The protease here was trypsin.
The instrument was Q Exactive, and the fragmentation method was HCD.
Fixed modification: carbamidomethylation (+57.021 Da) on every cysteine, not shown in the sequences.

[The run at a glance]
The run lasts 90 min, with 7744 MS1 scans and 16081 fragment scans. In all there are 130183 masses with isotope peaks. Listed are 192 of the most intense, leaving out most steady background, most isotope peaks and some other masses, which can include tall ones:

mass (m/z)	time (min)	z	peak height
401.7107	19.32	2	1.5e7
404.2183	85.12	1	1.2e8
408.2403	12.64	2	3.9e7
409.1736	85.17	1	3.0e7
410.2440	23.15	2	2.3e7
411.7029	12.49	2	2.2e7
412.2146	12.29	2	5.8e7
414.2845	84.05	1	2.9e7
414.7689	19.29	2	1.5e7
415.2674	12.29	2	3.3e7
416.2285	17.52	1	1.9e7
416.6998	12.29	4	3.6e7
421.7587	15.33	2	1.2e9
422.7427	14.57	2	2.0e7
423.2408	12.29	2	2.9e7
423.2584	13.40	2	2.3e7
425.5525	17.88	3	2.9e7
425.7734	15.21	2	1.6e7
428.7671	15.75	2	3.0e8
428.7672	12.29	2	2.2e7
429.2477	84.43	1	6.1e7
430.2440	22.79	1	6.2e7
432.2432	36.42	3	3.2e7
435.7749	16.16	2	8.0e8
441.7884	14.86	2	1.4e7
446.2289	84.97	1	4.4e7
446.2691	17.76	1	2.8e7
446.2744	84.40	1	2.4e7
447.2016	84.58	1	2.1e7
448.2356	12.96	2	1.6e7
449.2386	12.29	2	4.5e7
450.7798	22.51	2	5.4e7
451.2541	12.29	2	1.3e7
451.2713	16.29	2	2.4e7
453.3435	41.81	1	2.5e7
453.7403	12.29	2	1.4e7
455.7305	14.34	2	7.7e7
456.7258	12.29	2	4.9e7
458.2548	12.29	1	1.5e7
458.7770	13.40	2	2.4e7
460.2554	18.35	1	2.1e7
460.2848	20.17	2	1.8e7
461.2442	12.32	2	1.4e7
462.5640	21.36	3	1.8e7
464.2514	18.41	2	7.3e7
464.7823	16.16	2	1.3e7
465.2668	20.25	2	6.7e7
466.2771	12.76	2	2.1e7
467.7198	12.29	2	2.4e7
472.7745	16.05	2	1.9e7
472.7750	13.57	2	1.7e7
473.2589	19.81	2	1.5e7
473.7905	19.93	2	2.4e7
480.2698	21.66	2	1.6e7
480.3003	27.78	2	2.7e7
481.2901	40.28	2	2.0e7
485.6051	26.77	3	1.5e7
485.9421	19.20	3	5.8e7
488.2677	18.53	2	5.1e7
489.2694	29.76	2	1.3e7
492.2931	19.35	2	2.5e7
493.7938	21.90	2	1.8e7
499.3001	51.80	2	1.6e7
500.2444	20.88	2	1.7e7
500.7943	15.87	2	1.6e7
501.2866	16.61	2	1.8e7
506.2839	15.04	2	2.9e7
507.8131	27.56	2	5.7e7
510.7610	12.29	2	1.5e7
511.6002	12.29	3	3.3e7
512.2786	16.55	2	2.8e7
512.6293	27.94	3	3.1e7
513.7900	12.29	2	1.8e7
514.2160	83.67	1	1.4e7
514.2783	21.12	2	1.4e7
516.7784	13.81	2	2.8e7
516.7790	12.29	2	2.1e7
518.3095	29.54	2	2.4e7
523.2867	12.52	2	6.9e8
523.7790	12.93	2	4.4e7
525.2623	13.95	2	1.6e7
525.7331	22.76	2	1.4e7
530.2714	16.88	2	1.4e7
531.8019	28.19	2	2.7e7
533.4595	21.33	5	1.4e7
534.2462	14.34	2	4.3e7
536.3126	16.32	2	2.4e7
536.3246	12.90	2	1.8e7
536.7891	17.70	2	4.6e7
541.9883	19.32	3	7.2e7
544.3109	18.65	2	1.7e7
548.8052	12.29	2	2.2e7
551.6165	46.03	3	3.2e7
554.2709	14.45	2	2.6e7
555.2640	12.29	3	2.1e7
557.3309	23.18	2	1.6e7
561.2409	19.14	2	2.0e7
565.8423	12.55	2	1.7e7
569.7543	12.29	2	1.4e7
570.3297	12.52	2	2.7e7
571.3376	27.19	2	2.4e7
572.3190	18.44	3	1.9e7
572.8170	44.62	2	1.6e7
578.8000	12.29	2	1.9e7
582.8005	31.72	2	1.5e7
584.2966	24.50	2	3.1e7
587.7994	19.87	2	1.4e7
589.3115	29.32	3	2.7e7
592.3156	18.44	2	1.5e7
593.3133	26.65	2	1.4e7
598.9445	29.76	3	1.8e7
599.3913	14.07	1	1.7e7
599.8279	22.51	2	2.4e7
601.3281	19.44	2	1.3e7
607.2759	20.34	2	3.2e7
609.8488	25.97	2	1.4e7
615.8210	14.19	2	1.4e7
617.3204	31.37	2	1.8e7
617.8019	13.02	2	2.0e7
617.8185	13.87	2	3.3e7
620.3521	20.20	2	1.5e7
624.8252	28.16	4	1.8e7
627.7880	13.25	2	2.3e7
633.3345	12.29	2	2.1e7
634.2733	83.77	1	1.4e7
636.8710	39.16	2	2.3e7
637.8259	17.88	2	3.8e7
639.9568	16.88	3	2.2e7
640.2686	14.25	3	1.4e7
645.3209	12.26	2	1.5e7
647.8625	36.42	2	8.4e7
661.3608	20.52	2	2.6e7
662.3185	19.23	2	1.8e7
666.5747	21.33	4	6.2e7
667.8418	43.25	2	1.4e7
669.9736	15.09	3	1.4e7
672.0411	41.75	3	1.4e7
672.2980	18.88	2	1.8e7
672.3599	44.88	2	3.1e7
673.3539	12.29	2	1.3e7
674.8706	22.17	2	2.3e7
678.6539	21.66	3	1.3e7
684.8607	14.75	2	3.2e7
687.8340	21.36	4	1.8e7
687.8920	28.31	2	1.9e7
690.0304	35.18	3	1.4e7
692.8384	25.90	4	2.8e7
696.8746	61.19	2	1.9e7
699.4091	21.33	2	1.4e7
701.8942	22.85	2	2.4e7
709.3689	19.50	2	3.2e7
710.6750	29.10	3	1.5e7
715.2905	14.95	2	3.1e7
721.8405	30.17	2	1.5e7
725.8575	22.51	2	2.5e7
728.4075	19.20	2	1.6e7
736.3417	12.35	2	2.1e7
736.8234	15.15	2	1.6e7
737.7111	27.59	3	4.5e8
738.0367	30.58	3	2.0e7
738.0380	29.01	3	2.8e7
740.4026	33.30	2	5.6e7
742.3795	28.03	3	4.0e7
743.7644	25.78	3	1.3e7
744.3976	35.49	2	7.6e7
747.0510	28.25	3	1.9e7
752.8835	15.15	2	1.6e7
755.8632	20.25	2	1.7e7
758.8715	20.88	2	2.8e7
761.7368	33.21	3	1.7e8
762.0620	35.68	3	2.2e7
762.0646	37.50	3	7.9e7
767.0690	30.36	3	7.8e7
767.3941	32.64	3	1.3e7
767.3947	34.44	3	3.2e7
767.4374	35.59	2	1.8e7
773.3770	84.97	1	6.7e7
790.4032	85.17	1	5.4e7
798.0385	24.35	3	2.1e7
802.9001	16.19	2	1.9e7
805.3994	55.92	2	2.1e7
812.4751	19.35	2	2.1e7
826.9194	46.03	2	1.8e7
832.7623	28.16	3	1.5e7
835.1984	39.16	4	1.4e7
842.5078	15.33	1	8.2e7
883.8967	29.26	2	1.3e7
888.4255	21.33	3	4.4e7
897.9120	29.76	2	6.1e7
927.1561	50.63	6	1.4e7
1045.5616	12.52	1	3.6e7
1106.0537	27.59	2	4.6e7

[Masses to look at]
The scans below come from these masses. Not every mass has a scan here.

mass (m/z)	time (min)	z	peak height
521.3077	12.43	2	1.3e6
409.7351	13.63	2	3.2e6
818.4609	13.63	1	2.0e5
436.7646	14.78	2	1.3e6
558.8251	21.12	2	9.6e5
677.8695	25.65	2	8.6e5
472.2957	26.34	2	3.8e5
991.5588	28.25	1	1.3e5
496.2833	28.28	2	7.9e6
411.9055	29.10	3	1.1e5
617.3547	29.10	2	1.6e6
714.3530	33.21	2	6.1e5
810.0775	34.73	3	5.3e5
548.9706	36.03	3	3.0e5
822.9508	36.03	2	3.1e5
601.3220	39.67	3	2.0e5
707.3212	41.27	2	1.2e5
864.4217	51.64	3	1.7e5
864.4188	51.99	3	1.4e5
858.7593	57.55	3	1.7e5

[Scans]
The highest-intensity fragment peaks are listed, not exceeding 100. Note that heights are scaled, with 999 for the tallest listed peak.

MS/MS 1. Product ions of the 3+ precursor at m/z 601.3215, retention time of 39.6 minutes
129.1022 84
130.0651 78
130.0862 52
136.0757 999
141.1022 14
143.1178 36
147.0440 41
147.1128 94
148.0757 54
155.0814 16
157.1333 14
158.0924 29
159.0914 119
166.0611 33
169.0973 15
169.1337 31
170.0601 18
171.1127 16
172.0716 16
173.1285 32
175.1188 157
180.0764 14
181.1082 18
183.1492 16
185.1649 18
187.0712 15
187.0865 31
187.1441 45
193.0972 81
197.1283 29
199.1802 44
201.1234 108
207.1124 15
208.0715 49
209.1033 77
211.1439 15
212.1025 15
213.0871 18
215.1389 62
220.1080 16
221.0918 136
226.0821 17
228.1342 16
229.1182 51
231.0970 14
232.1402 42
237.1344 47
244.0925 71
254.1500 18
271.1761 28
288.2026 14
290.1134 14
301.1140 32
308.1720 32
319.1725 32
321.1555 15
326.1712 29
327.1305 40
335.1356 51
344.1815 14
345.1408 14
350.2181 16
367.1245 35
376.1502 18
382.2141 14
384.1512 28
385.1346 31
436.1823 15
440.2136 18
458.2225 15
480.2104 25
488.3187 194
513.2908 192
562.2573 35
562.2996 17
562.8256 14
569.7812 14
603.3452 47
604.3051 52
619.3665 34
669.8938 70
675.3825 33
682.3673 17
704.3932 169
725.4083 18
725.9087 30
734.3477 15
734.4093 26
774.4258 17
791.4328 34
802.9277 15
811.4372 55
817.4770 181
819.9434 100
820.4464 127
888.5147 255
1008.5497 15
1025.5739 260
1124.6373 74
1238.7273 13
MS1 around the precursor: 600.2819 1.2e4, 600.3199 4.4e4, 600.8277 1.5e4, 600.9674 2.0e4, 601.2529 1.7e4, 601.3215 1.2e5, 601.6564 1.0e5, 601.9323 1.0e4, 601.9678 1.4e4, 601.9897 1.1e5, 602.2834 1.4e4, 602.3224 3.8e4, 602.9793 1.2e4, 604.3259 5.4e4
Assignments:
175.1188  y1
288.2026  y2
488.3187  y4
603.3452  y5
704.3932  y6
817.4770  y7
888.5147  y8
1025.5739  y9
513.2908  y9(2+)
1124.6373  y10
562.8256  y10(2+)
619.3665  y11(2+)
669.8938  y12(2+)
734.4093  y13(2+)
791.4328  y14(2+)
819.9434  y15(2+)
221.0918  b2
335.1356  b3
158.0924  y1-17
271.1761  y2-17
1008.5497  y9-17
725.4083  y13-18(2+)
811.4372  y15-17(2+)
193.0972  a2
172.0716  int(GN)
173.1285  int(SL-28)
181.1082  int(HA-28)
187.1441  int(TL-28)
197.1283  int(TL-18)
201.1234  int(SL)
209.1033  int(HA)
213.0871  int(ET-18)
215.1389  int(TL)
226.0821  int(NE-18)
231.0970  int(ET)
237.1344  int(VH)
244.0925  int(NE)
301.1140  int(GNE)
308.1720  int(VHA)
326.1712  int(ETL-18)
327.1305  int(NET-18)
344.1815  int(ETL)
345.1408  int(NET)
350.2181  int(LVH)
458.2225  int(NETL)
136.0757  imm. Y
725.9087  y13-18(2+) iso1
820.4464  y15(2+) iso1
Possible peptides: {"YGNETLVHAITDSLLR": 0.99}

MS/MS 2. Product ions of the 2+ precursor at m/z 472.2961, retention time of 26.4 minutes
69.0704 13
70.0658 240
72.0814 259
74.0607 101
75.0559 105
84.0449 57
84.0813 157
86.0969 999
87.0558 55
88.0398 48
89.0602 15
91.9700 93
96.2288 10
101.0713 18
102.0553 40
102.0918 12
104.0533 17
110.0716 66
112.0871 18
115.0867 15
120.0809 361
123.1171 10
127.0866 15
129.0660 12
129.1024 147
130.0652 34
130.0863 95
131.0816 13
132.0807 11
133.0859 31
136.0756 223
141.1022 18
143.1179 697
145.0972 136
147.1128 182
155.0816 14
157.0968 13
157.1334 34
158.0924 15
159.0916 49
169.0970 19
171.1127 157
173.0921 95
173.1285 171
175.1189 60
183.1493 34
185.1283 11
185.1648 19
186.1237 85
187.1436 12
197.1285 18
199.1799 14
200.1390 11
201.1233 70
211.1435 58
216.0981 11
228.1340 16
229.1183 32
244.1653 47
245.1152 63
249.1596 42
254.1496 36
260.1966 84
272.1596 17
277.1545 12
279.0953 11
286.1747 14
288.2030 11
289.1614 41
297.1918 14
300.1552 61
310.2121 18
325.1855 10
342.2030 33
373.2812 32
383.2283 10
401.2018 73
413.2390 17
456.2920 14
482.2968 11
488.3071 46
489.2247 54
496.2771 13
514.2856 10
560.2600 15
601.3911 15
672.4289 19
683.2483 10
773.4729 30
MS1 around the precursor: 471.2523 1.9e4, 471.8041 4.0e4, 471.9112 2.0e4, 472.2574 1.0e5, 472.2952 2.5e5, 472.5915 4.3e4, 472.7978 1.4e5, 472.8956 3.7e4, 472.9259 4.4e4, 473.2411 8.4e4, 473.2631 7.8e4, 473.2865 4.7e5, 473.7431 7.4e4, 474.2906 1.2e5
Assignments:
147.1128  y1
260.1966  y2
373.2812  y3
672.4289  y6
173.0921  b2
272.1596  b3
401.2018  b4
129.1024  y1-18
130.0863  y1-17
155.0816  b2-18
254.1496  b3-18
74.0607  a1
145.0972  a2
244.1653  a3
300.1552  int(AVE)
413.2390  int(EVAL)
72.0814  imm. V
84.0449  imm. E-18
84.0813  imm. K-17
86.0969  imm. L/I
102.0553  imm. E
Possible peptides: {"TAVEVALIK": 0.70}

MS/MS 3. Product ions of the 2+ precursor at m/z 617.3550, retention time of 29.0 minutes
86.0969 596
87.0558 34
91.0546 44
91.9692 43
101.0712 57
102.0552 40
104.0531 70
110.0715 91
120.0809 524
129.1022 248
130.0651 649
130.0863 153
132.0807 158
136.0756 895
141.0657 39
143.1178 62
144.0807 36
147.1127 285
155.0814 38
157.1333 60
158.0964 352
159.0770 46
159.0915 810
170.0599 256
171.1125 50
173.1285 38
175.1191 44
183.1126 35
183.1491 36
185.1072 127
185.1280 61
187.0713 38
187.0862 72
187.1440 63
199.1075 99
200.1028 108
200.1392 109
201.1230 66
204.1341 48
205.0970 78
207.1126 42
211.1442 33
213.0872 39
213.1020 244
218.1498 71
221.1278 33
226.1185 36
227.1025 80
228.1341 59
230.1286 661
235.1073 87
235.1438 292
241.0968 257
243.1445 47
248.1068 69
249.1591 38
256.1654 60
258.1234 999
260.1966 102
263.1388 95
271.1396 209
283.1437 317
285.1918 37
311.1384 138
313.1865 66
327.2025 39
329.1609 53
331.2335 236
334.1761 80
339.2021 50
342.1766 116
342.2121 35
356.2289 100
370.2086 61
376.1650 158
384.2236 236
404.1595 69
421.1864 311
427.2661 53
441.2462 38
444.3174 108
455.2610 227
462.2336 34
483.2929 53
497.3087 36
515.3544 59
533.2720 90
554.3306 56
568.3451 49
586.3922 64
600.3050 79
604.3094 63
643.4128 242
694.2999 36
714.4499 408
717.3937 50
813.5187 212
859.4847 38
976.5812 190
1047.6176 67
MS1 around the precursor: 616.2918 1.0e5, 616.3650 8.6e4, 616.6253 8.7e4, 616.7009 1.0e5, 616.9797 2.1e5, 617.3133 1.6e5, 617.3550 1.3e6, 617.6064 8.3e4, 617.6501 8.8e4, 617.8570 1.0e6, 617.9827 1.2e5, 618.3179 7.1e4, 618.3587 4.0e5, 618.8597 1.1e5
Assignments:
147.1127  y1
260.1966  y2
331.2335  y3
444.3174  y4
515.3544  y5
586.3922  y6
643.4128  y7
714.4499  y8
813.5187  y9
976.5812  y10
1047.6176  y11
258.1234  b2
421.1864  b3
129.1022  y1-18
130.0863  y1-17
230.1286  a2
143.1178  int(VA-28)
157.1333  int(AI-28)
171.1125  int(VA)
185.1280  int(AI)
200.1028  int(AGA)
207.1126  int(AY-28)
228.1341  int(VAG)
235.1073  int(AY)
235.1438  int(YV-28)
256.1654  int(AAI)
263.1388  int(YV)
271.1396  int(AGAA)
313.1865  int(GAAI)
327.2025  int(AAIA)
334.1761  int(AYV)
86.0969  imm. L/I
136.0756  imm. Y
159.0915  imm. W
Possible peptides: {"WAYVAGAAIAIK": 0.99}

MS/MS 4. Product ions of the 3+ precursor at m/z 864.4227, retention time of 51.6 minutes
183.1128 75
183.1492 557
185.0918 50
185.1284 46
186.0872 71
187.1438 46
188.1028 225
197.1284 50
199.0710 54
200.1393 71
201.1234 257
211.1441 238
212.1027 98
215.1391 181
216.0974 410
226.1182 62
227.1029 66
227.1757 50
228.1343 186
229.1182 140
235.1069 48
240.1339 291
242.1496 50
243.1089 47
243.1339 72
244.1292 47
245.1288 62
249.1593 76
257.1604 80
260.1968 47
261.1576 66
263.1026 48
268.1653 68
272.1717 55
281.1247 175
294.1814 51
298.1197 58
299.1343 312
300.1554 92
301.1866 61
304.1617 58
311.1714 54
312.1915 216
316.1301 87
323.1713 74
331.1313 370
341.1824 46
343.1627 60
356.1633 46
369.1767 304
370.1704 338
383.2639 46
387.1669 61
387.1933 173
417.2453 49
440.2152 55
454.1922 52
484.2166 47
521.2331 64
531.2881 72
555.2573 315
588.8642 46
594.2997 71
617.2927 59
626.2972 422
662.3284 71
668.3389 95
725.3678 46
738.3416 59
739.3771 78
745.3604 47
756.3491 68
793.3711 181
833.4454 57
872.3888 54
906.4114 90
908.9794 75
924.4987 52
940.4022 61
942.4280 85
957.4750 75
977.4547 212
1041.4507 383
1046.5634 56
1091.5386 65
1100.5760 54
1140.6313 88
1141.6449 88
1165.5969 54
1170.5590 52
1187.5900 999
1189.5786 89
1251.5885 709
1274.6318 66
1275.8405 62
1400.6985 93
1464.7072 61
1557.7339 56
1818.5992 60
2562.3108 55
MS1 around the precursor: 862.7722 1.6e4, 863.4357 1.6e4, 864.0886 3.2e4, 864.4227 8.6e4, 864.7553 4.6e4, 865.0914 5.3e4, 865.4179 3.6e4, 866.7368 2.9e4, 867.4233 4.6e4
Assignments:
304.1617  y2
417.2453  y3
531.2881  y4
662.3284  y5
793.3711  y6
940.4022  y7
1041.4507  y8
521.2331  y8(2+)
1251.5885  y10
626.2972  y10(2+)
1464.7072  y13
216.0974  b2
756.3491  b8
942.4280  b9
977.4547  y8-64
1187.5900  y10-64
594.2997  y10-64(2+)
617.2927  y10-18(2+)
1400.6985  y13-64
199.0710  b2-17
299.1343  b3-18
370.1704  b4-18
738.3416  b8-18
188.1028  a2
186.0872  int(AGG)
240.1339  int(APA)
242.1496  int(IAG)
294.1814  int(PIT-18)
311.1714  int(APAA)
312.1915  int(PIT)
341.1824  int(TAPA)
369.1767  int(PAAE)
387.1669  int(AEW)
555.2573  int(PAAEW)
668.3389  int(PAAEWI)
Possible peptides: {"NTTAPAAEWIAGGVPITM(ox)MMNIER picked at isotope +1": 0.98}

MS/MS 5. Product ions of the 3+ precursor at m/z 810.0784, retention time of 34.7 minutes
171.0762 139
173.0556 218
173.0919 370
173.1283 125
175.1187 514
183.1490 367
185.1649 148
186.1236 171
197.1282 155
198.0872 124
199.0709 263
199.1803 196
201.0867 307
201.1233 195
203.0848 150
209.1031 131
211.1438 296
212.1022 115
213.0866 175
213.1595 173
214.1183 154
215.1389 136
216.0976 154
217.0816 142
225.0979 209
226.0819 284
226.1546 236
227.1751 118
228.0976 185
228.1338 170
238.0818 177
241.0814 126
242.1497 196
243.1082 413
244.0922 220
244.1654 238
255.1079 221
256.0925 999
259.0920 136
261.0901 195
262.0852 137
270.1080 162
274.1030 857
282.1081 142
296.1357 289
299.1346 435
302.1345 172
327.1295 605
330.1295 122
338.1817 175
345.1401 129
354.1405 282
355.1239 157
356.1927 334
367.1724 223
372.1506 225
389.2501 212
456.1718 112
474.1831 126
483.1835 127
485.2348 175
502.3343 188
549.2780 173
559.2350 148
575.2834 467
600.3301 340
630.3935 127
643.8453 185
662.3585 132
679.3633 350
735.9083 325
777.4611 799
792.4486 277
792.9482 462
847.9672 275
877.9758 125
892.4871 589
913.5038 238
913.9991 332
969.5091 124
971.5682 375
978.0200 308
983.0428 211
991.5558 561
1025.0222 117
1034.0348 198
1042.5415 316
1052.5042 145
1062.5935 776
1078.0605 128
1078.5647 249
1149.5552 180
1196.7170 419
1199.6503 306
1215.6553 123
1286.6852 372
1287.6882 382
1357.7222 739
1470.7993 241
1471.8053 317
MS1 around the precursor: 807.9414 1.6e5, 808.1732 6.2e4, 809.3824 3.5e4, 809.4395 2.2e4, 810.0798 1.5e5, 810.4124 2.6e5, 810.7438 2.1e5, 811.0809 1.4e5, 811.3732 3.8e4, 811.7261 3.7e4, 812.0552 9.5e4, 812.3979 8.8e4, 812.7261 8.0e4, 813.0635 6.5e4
Assignments:
175.1187  y1
389.2501  y3
502.3343  y4
630.3935  y5
777.4611  y6
892.4871  y7
991.5558  y8
1062.5935  y9
1199.6503  y10
600.3301  y10(2+)
1286.6852  y11
643.8453  y11(2+)
1357.7222  y12
679.3633  y12(2+)
1470.7993  y13
735.9083  y13(2+)
792.4486  y14(2+)
913.5038  y16(2+)
978.0200  y17(2+)
1042.5415  y18(2+)
1078.0605  y19(2+)
173.0556  b2
274.1030  b3
345.1401  b4
474.1831  b5
186.1236  y3-18(2+)
847.9672  y15-17(2+)
969.5091  y17-17(2+)
1034.0348  y18-17(2+)
256.0925  b3-18
327.1295  b4-18
456.1718  b5-18
173.0919  int(TA)
197.1282  int(LT-18)
199.0709  int(DT-18)
199.1803  int(LI-28)
201.0867  int(AE)
209.1031  int(HA)
215.1389  int(LT)
216.0976  int(EN-28)
217.0816  int(DT)
225.0979  int(SH)
226.0819  int(EN-18)
227.1751  int(LI)
241.0814  int(EE-18)
242.1497  int(QL)
243.1082  int(NQ)
244.0922  int(EN)
259.0920  int(EE)
296.1357  int(ASH)
302.1345  int(TAE)
330.1295  int(AEE)
354.1405  int(ENQ-18)
356.1927  int(NQL)
367.1724  int(ASHA)
372.1506  int(ENQ)
485.2348  int(ENQL)
792.9482  y14(2+) iso1
913.9991  y16(2+) iso1
1078.5647  y19(2+) iso1
1287.6882  y11 iso1
1471.8053  y13 iso1
Possible peptides: {"GDTAEENQLIASHAVDFQLTIR": 0.99}

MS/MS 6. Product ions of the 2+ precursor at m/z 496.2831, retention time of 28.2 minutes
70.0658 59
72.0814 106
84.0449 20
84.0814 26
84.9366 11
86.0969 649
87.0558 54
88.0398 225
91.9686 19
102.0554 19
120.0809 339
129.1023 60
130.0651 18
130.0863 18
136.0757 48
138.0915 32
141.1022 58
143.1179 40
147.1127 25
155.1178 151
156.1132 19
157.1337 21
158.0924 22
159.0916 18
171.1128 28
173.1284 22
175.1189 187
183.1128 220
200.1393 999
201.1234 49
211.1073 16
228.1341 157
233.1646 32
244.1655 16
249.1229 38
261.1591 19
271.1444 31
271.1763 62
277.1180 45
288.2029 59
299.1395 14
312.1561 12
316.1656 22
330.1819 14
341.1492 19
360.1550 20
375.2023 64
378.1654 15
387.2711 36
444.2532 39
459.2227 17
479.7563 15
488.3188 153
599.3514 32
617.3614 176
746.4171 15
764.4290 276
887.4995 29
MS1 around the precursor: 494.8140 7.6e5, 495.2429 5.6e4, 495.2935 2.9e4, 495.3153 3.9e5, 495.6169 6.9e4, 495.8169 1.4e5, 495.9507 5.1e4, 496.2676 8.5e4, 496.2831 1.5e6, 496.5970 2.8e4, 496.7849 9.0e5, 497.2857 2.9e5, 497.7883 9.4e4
Assignments:
175.1189  y1
288.2029  y2
387.2711  y3
488.3188  y4
617.3614  y5
764.4290  y6
228.1341  b2
375.2023  b3
158.0924  y1-17
271.1763  y2-17
599.3514  y5-18
746.4171  y6-18
211.1073  b2-17
87.0558  a1
200.1393  a2
173.1284  int(TV-28)
183.1128  int(TV-18)
201.1234  int(TV)
233.1646  int(LF-28)
249.1229  int(FE-28)
261.1591  int(LF)
277.1180  int(FE)
360.1550  int(FET-18)
378.1654  int(FET)
72.0814  imm. V
84.0449  imm. E-18
86.0969  imm. L/I
102.0554  imm. E
120.0809  imm. F
Possible peptides: {"NLFETVIR": 0.99}

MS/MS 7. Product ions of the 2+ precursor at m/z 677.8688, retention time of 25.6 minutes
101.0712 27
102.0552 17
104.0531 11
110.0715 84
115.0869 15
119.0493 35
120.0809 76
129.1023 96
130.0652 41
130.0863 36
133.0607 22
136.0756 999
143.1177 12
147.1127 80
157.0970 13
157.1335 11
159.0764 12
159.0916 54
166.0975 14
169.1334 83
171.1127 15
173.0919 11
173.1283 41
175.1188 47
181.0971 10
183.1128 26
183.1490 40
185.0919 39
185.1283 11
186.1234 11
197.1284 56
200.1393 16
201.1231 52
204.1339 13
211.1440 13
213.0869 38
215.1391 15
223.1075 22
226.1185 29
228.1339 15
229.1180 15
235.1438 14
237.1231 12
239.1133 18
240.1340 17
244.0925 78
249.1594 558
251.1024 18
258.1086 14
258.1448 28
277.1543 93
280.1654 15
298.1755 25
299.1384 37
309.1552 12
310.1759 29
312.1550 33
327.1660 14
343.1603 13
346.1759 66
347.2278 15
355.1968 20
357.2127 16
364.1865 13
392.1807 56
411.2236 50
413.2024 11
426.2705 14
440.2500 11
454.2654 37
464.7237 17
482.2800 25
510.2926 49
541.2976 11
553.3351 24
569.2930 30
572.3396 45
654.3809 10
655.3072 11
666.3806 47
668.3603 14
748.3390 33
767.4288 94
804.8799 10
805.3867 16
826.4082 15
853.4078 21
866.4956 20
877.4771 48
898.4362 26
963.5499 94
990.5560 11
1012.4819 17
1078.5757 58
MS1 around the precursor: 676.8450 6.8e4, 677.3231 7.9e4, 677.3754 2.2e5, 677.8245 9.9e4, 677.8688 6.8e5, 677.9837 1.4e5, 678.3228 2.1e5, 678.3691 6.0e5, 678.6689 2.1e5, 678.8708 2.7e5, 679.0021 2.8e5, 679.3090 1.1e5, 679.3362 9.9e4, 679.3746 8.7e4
Assignments:
147.1127  y1
310.1759  y2
411.2236  y3
510.2926  y4
666.3806  y6
767.4288  y7
866.4956  y8
963.5499  y9
482.2800  y9(2+)
1078.5757  y10
277.1543  b2
392.1807  b3
129.1023  y1-18
130.0863  y1-17
249.1594  a2
364.1865  a3
157.0970  int(GV)
159.0764  int(TG)
169.1334  int(PV-28)
173.1283  int(VT-28)
183.1128  int(VT-18)
185.0919  int(DP-28)
197.1284  int(PV)
201.1231  int(VT)
213.0869  int(DP)
229.1180  int(ID)
240.1340  int(VTG-18)
258.1448  int(VTG)
280.1654  int(PVT-18)
298.1755  int(PVT)
312.1550  int(DPV)
355.1968  int(PVTG)
357.2127  int(VTGV)
413.2024  int(DPVT)
454.2654  int(PVTGV)
553.3351  int(PVTGVV)
136.0756  imm. Y
Possible peptides: {"YIDPVTGVVTYK": 0.99}

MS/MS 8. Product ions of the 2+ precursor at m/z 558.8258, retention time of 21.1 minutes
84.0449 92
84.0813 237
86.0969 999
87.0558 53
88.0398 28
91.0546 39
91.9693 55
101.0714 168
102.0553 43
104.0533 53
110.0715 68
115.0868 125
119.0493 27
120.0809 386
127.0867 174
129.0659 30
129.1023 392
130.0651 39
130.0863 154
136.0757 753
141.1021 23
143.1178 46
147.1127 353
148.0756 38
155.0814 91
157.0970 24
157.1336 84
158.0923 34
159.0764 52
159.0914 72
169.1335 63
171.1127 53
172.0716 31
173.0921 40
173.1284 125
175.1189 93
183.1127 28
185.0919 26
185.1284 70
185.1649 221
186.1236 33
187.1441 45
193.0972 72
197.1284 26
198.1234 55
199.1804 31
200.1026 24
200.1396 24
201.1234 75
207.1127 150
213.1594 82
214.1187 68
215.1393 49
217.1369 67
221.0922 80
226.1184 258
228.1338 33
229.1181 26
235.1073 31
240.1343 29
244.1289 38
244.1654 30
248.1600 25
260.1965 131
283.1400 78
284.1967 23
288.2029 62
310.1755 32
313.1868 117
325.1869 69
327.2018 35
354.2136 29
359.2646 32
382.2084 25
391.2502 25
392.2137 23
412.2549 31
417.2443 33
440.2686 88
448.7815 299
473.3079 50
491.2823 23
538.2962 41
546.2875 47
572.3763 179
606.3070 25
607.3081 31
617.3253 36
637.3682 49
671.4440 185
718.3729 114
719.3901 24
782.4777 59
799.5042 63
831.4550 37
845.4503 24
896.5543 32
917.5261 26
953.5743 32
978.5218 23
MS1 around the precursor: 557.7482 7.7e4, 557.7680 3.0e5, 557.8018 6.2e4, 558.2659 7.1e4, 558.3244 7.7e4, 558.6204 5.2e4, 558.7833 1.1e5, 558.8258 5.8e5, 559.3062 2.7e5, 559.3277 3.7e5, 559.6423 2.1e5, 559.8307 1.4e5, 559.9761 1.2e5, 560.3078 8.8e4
Assignments:
147.1127  y1
260.1965  y2
572.3763  y5
671.4440  y6
799.5042  y7
896.5543  y8
448.7815  y8(2+)
953.5743  y9
221.0922  b2
129.1023  y1-18
130.0863  y1-17
782.4777  y7-17
440.2686  y8-17(2+)
193.0972  a2
283.1400  int(GPQ)
313.1868  int(QAL)
325.1869  int(PQV)
382.2084  int(GPQV)
412.2549  int(VQAL)
637.3682  int(PQVQAL)
84.0449  imm. Q-17
84.0813  imm. K-17
86.0969  imm. L/I
101.0714  imm. Q
136.0757  imm. Y
Possible peptides: {"YGPQVQALLK": 0.95}

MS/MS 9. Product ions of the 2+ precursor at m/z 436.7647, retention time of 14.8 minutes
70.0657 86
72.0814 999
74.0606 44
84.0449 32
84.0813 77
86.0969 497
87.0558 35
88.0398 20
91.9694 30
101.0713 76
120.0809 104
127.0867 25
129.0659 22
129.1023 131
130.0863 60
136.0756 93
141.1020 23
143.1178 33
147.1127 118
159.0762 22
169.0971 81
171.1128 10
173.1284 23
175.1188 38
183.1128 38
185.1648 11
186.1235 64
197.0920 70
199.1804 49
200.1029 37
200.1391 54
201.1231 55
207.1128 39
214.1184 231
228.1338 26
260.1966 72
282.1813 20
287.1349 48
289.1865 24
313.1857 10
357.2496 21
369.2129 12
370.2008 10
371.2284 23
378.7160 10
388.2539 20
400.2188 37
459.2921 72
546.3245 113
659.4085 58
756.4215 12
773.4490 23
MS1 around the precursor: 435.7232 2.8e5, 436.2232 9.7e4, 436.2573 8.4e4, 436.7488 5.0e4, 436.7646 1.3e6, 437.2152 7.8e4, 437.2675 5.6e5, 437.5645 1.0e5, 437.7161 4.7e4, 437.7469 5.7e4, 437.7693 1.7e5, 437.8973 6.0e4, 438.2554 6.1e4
Assignments:
147.1127  y1
260.1966  y2
388.2539  y3
459.2921  y4
546.3245  y5
659.4085  y6
773.4490  y7
214.1184  b2
129.1023  y1-18
130.0863  y1-17
371.2284  y3-17
756.4215  y7-17
378.7160  y7-17(2+)
197.0920  b2-17
186.1235  a2
159.0762  int(SA)
173.1284  int(LS-28)
183.1128  int(LS-18)
200.1029  int(AQ)
200.1391  int(NL-28)
201.1231  int(LS)
228.1338  int(NL)
287.1349  int(SAQ)
313.1857  int(AQL)
400.2188  int(LSAQ)
72.0814  imm. V
84.0449  imm. Q-17
84.0813  imm. K-17
86.0969  imm. L/I
87.0558  imm. N
101.0713  imm. Q
Possible peptides: {"VNLSAQLK": 0.99}

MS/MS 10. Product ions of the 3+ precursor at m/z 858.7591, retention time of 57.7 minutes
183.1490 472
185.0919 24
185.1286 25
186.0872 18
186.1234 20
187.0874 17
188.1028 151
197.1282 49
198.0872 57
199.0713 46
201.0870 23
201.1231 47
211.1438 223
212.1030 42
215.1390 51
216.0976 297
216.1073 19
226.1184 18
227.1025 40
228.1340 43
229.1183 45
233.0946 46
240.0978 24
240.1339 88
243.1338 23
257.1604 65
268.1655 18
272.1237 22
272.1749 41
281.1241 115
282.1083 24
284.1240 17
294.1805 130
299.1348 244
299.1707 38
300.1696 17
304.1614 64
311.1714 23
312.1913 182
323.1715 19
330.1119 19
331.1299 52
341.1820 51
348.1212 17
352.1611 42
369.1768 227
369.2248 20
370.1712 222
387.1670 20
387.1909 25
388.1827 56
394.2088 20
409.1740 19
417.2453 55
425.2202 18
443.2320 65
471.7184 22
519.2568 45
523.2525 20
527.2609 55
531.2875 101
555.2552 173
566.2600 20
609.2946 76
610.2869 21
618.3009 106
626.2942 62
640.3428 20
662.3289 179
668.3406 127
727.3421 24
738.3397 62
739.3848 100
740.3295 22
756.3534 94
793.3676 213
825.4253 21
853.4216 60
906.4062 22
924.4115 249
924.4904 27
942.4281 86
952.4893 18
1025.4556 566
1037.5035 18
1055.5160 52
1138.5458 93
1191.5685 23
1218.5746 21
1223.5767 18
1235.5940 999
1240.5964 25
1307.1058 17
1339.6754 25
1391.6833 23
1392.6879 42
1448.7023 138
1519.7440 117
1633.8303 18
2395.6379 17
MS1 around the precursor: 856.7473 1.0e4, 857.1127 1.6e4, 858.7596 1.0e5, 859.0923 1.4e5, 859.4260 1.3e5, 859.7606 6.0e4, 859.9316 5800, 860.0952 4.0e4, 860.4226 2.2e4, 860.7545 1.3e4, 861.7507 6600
Assignments:
304.1614  y2
417.2453  y3
531.2875  y4
662.3289  y5
793.3676  y6
924.4115  y7
1025.4556  y8
1138.5458  y9
1235.5940  y10
618.3009  y10(2+)
1391.6833  y12
1448.7023  y13
1519.7440  y14
216.0976  b2
388.1827  b4
756.3534  b8
942.4281  b9
1055.5160  b10
1240.5964  b13
1339.6754  b14
906.4062  y7-18
1218.5746  y10-17
198.0872  b2-18
199.0713  b2-17
299.1348  b3-18
370.1712  b4-18
609.2946  b7-18
610.2869  b7-17
738.3397  b8-18
1037.5035  b10-18
1223.5767  b13-17
1633.8303  b17-17
188.1028  a2
183.1490  int(PI-28)
185.1286  int(IA)
186.0872  int(AGG)
197.1282  int(VP)
201.0870  int(AE)
211.1438  int(PI)
215.1390  int(IT)
228.1340  int(NI)
233.0946  int(TM)
240.1339  int(APA)
243.1338  int(IE)
272.1237  int(AAE)
272.1749  int(WI-28)
294.1805  int(PIT-18)
299.1707  int(IAGG)
300.1696  int(WI)
311.1714  int(APAA)
312.1913  int(PIT)
341.1820  int(TAPA)
369.1768  int(PAAE)
387.1670  int(AEW)
443.2320  int(PITM)
555.2552  int(PAAEW)
668.3406  int(PAAEWI)
Possible peptides: {"NTTAPAAEWIAGGVPITMMMNIER": 0.99}

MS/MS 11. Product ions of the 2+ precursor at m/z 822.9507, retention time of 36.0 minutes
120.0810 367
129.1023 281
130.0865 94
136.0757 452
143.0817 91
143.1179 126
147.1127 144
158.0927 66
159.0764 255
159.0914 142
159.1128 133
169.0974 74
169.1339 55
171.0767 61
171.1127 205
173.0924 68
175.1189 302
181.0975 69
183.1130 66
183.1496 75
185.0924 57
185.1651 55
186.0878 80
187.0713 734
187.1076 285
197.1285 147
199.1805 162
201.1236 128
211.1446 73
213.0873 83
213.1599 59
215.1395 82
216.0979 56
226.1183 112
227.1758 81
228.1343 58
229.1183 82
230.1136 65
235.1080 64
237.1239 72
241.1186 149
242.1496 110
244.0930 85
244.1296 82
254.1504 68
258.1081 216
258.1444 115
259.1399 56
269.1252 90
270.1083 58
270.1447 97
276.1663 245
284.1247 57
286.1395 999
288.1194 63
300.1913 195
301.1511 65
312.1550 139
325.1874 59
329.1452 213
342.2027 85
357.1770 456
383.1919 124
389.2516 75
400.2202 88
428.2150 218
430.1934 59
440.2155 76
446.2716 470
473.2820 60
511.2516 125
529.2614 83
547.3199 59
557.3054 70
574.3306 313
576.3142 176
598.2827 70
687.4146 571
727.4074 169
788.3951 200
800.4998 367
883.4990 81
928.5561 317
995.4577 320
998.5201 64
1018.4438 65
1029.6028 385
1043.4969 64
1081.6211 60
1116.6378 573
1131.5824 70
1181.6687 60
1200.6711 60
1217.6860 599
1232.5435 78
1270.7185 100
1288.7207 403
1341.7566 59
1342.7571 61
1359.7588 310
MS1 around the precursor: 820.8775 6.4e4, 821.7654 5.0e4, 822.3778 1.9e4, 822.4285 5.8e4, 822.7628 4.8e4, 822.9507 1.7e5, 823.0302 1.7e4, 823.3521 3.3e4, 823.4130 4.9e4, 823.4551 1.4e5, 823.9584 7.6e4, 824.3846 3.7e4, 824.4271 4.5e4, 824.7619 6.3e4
Assignments:
175.1189  y1
276.1663  y2
389.2516  y3
446.2716  y4
574.3306  y5
687.4146  y6
800.4998  y7
928.5561  y8
1029.6028  y9
1116.6378  y10
1217.6860  y11
1288.7207  y12
1359.7588  y13
187.0713  b2
286.1395  b3
357.1770  b4
428.2150  b5
529.2614  b6
158.0927  y1-17
259.1399  y2-17
557.3054  y5-17
1270.7185  y12-18
1341.7566  y13-18
511.2516  b6-18
598.2827  b7-18
159.0764  a2
258.1444  a3
400.2202  a5
143.0817  int(AA)
143.1179  int(AV-28)
171.1127  int(AV)
173.0924  int(AT)
186.0878  int(QG)
197.1285  int(IT-18)
199.1805  int(IL-28)
215.1395  int(IT)
226.1183  int(AAT-18)
227.1758  int(IL)
230.1136  int(TQ)
242.1496  int(QI)
244.1296  int(AAT)
1342.7571  y13-18 iso1
Possible peptides: {"DAVAATSTQILQGITR": 0.99}

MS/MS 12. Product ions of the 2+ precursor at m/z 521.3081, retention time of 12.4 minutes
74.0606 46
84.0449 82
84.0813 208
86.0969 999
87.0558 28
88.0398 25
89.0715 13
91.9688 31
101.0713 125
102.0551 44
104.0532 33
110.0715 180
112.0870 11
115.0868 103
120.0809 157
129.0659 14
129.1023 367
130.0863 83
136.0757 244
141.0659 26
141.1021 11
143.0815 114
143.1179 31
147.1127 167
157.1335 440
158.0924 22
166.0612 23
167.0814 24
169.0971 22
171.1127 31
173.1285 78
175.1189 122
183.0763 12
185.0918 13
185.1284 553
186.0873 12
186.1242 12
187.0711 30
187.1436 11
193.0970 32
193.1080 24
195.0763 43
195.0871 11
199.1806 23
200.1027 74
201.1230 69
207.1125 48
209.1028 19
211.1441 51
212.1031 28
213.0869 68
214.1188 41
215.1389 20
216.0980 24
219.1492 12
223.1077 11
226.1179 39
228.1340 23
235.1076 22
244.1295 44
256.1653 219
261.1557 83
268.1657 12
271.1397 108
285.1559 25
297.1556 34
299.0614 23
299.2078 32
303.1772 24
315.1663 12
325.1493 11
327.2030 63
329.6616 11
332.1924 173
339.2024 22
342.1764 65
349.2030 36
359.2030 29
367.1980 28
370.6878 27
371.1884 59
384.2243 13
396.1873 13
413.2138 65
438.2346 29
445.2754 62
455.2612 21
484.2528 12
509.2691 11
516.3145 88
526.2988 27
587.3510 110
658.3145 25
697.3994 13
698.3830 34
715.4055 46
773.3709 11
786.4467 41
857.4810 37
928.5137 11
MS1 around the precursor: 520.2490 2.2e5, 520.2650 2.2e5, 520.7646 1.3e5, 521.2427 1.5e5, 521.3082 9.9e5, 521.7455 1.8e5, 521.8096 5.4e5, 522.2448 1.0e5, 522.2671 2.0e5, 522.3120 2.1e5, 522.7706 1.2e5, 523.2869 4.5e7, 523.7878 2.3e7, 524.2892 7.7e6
Assignments:
147.1127  y1
261.1557  y2
332.1924  y3
445.2754  y4
516.3145  y5
587.3510  y6
715.4055  y7
786.4467  y8
857.4810  y9
928.5137  y10
185.1284  b2
256.1653  b3
327.2030  b4
455.2612  b5
526.2988  b6
129.1023  y1-18
130.0863  y1-17
244.1295  y2-17
315.1663  y3-17
698.3830  y7-17
438.2346  b5-17
509.2691  b6-17
157.1335  a2
299.2078  a4
115.0868  int(AA-28)
143.0815  int(AA)
158.0924  int(AN-28)
186.0873  int(AN)
200.1027  int(AQ)
214.1188  int(AAA)
271.1397  int(AAQ)
342.1764  int(AAAQ)
384.2243  int(QAAI)
84.0449  imm. Q-17
84.0813  imm. K-17
86.0969  imm. L/I
87.0558  imm. N
101.0713  imm. Q
Possible peptides: {"LAAAQAAIANK": 0.99}

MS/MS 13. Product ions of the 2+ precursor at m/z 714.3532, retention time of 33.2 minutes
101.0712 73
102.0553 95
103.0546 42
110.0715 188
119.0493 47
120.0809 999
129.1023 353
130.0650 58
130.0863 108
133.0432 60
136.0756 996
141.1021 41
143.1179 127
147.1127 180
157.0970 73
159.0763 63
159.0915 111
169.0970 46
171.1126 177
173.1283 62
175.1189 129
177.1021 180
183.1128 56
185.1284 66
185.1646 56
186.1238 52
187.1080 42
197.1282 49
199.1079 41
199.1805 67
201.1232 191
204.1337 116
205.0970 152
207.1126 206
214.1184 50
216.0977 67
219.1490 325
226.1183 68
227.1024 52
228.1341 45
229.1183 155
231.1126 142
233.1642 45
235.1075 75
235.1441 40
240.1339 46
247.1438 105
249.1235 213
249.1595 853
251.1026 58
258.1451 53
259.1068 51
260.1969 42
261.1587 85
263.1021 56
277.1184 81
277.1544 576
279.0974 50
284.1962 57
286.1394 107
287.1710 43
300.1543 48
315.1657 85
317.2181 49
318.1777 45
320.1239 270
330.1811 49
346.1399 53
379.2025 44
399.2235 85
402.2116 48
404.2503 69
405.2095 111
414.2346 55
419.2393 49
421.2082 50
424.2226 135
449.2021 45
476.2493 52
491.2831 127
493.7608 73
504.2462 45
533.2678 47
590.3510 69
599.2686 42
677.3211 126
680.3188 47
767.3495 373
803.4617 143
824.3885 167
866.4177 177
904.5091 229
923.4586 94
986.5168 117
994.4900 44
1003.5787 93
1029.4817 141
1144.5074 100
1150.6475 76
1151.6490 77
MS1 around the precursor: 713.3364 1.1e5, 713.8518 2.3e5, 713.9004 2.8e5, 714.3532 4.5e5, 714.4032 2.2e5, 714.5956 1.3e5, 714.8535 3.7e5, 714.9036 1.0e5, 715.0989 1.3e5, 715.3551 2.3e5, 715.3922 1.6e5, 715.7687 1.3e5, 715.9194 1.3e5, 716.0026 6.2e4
Assignments:
147.1127  y1
261.1587  y2
318.1777  y3
405.2095  y4
476.2493  y5
533.2678  y6
677.3211  y8
824.3885  y9
923.4586  y10
994.4900  y11
205.0970  b2
320.1239  b3
504.2462  b5
129.1023  y1-18
130.0863  y1-17
177.1021  a2
216.0977  int(SGA)
284.1962  int(LAV)
300.1543  int(DLA)
399.2235  int(DLAV)
120.0809  imm. F
Possible peptides: {"GFDLAVFGSGASGNK picked at isotope +1": 0.99}

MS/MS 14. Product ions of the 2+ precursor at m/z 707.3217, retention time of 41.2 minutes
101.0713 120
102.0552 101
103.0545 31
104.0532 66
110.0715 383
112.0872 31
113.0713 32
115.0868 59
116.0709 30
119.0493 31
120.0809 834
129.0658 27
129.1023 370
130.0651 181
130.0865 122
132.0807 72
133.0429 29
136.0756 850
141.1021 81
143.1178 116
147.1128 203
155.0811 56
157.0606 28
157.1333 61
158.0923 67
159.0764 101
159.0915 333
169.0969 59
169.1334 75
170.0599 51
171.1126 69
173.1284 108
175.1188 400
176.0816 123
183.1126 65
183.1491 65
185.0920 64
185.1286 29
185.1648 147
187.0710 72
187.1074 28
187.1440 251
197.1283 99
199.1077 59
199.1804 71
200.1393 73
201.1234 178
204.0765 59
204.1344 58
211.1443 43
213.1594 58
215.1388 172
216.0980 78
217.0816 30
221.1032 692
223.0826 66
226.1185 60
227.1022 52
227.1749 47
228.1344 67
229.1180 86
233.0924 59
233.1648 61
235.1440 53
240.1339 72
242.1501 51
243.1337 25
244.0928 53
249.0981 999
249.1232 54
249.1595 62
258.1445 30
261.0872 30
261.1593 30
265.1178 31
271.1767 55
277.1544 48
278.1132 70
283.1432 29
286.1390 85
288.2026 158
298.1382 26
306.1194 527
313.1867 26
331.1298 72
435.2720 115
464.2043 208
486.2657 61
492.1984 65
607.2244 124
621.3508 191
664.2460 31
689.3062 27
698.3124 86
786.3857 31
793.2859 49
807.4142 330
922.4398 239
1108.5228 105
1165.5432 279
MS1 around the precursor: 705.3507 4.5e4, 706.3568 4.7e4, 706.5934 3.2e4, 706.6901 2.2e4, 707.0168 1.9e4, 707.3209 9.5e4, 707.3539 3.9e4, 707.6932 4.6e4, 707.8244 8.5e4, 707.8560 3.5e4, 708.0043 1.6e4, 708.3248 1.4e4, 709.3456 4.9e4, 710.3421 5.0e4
Assignments:
175.1188  y1
288.2026  y2
435.2720  y3
621.3508  y4
807.4142  y6
922.4398  y7
1108.5228  y8
1165.5432  y9
249.0981  b2
306.1194  b3
492.1984  b4
607.2244  b5
664.2460  b6
793.2859  b7
158.0923  y1-17
271.1767  y2-17
221.1032  a2
464.2043  a4
698.3124  precursor-18(2+)
159.0764  int(GE-28)
187.0710  int(GE)
233.1648  int(FL-28)
261.1593  int(FL)
101.0713  imm. Q
102.0552  imm. E
110.0715  imm. H
112.0872  imm. R-17
120.0809  imm. F
159.0915  imm. W
Possible peptides: {"(pyro)-QHGWDGEWFLR": 0.99}

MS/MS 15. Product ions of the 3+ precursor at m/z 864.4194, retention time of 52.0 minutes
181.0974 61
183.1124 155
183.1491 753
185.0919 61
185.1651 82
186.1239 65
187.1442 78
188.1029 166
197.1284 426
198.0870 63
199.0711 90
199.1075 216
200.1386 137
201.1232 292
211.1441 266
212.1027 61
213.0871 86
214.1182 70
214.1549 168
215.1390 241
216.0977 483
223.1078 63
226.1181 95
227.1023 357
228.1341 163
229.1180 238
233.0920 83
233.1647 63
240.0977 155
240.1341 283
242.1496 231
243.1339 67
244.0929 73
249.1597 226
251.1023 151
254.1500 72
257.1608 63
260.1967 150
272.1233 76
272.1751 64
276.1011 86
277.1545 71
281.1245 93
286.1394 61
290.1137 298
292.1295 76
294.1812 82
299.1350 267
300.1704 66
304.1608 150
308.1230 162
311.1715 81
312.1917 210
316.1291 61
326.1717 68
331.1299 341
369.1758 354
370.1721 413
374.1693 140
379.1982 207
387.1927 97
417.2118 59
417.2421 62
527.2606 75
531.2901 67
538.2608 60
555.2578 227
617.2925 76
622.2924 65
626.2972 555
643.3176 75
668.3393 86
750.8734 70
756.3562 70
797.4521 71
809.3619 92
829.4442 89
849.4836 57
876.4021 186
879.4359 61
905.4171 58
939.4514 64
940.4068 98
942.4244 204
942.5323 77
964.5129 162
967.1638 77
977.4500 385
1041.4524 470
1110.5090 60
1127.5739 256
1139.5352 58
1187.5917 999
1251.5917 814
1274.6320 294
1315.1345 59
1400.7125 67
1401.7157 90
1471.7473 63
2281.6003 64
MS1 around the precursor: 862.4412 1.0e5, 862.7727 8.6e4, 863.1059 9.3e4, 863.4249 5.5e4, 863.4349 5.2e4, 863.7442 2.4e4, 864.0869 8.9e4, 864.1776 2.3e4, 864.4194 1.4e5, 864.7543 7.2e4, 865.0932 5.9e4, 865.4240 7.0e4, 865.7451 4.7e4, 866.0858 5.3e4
Assignments:
304.1608  y2
417.2421  y3
531.2901  y4
809.3619  y6
940.4068  y7
1041.4524  y8
1251.5917  y10
626.2972  y10(2+)
216.0977  b2
756.3562  b8
942.4244  b9
876.4021  y7-64
977.4500  y8-64
1187.5917  y10-64
617.2925  y10-18(2+)
1471.7473  y14-64
198.0870  b2-18
199.0711  b2-17
299.1350  b3-18
370.1721  b4-18
538.2608  b6-18
188.1029  a2
214.1182  int(GGV)
240.1341  int(APA)
242.1496  int(IAG)
254.1500  int(GVP)
272.1233  int(AAE)
294.1812  int(PIT-18)
311.1715  int(APAA)
312.1917  int(PIT)
369.1758  int(PAAE)
555.2578  int(PAAEW)
668.3393  int(PAAEWI)
Possible peptides: {"NTTAPAAEWIAGGVPITMM(ox)MNIER picked at isotope +1": 0.45, "NTTAPAAEWIAGGVPITMMM(ox)NIER picked at isotope +1": 0.40}
These differ only in where the modification sits.

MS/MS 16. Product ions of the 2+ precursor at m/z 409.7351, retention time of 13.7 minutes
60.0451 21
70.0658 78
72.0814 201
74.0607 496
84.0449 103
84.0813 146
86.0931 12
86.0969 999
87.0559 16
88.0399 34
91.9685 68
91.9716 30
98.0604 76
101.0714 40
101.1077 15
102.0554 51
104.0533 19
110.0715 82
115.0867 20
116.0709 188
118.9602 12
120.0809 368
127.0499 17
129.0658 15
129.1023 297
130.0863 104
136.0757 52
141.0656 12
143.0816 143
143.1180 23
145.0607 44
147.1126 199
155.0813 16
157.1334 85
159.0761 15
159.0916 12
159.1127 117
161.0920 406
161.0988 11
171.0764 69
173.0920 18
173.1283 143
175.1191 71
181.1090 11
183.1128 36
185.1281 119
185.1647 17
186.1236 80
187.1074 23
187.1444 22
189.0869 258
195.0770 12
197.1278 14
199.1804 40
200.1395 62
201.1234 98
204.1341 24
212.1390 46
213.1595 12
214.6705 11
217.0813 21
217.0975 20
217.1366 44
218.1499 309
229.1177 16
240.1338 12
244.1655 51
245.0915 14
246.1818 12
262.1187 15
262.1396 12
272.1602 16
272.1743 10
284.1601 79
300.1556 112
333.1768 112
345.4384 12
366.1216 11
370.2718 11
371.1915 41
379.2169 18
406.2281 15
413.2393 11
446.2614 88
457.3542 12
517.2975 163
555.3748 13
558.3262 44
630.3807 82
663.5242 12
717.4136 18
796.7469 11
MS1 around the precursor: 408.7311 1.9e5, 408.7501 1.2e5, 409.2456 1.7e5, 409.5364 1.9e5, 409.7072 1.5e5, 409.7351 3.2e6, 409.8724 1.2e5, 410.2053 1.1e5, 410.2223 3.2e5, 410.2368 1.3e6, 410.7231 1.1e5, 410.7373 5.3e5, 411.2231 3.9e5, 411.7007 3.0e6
Assignments:
147.1126  y1
218.1499  y2
333.1768  y3
446.2614  y4
517.2975  y5
630.3807  y6
717.4136  y7
189.0869  b2
129.1023  y1-18
130.0863  y1-17
200.1395  y2-18
201.1234  y2-17
171.0764  b2-18
284.1601  b3-18
74.0607  a1
161.0920  a2
157.1334  int(LA-28)
185.1281  int(LA)
229.1177  int(LD)
272.1602  int(SLA)
300.1556  int(ALD)
371.1915  int(ALDA)
413.2393  int(LALD)
60.0451  imm. S
84.0813  imm. K-17
86.0969  imm. L/I
88.0399  imm. D
101.1077  imm. K
Possible peptides: {"TSLALDAK": 0.99}

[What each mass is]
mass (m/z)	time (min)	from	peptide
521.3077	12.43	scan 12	LAAAQAAIANK
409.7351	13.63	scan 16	TSLALDAK
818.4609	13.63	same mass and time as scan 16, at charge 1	TSLALDAK
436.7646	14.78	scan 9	VNLSAQLK
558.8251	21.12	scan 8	YGPQVQALLK
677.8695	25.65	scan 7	YIDPVTGVVTYK
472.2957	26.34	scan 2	TAVEVALIK (uncertain)
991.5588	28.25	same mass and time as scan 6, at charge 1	NLFETVIR
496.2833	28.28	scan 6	NLFETVIR
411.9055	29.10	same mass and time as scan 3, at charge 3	WAYVAGAAIAIK
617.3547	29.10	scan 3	WAYVAGAAIAIK
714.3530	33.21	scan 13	GFDLAVFGSGASGNK picked at isotope +1
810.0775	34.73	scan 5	GDTAEENQLIASHAVDFQLTIR
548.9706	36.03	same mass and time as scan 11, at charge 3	DAVAATSTQILQGITR
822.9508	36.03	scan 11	DAVAATSTQILQGITR
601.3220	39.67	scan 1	YGNETLVHAITDSLLR
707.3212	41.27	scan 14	(pyro)-QHGWDGEWFLR
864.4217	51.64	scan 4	NTTAPAAEWIAGGVPITM(ox)MMNIER picked at isotope +1
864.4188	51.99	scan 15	NTTAPAAEWIAGGVPITMM(ox)MNIER picked at isotope +1 (site uncertain)
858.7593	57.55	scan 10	NTTAPAAEWIAGGVPITMMMNIER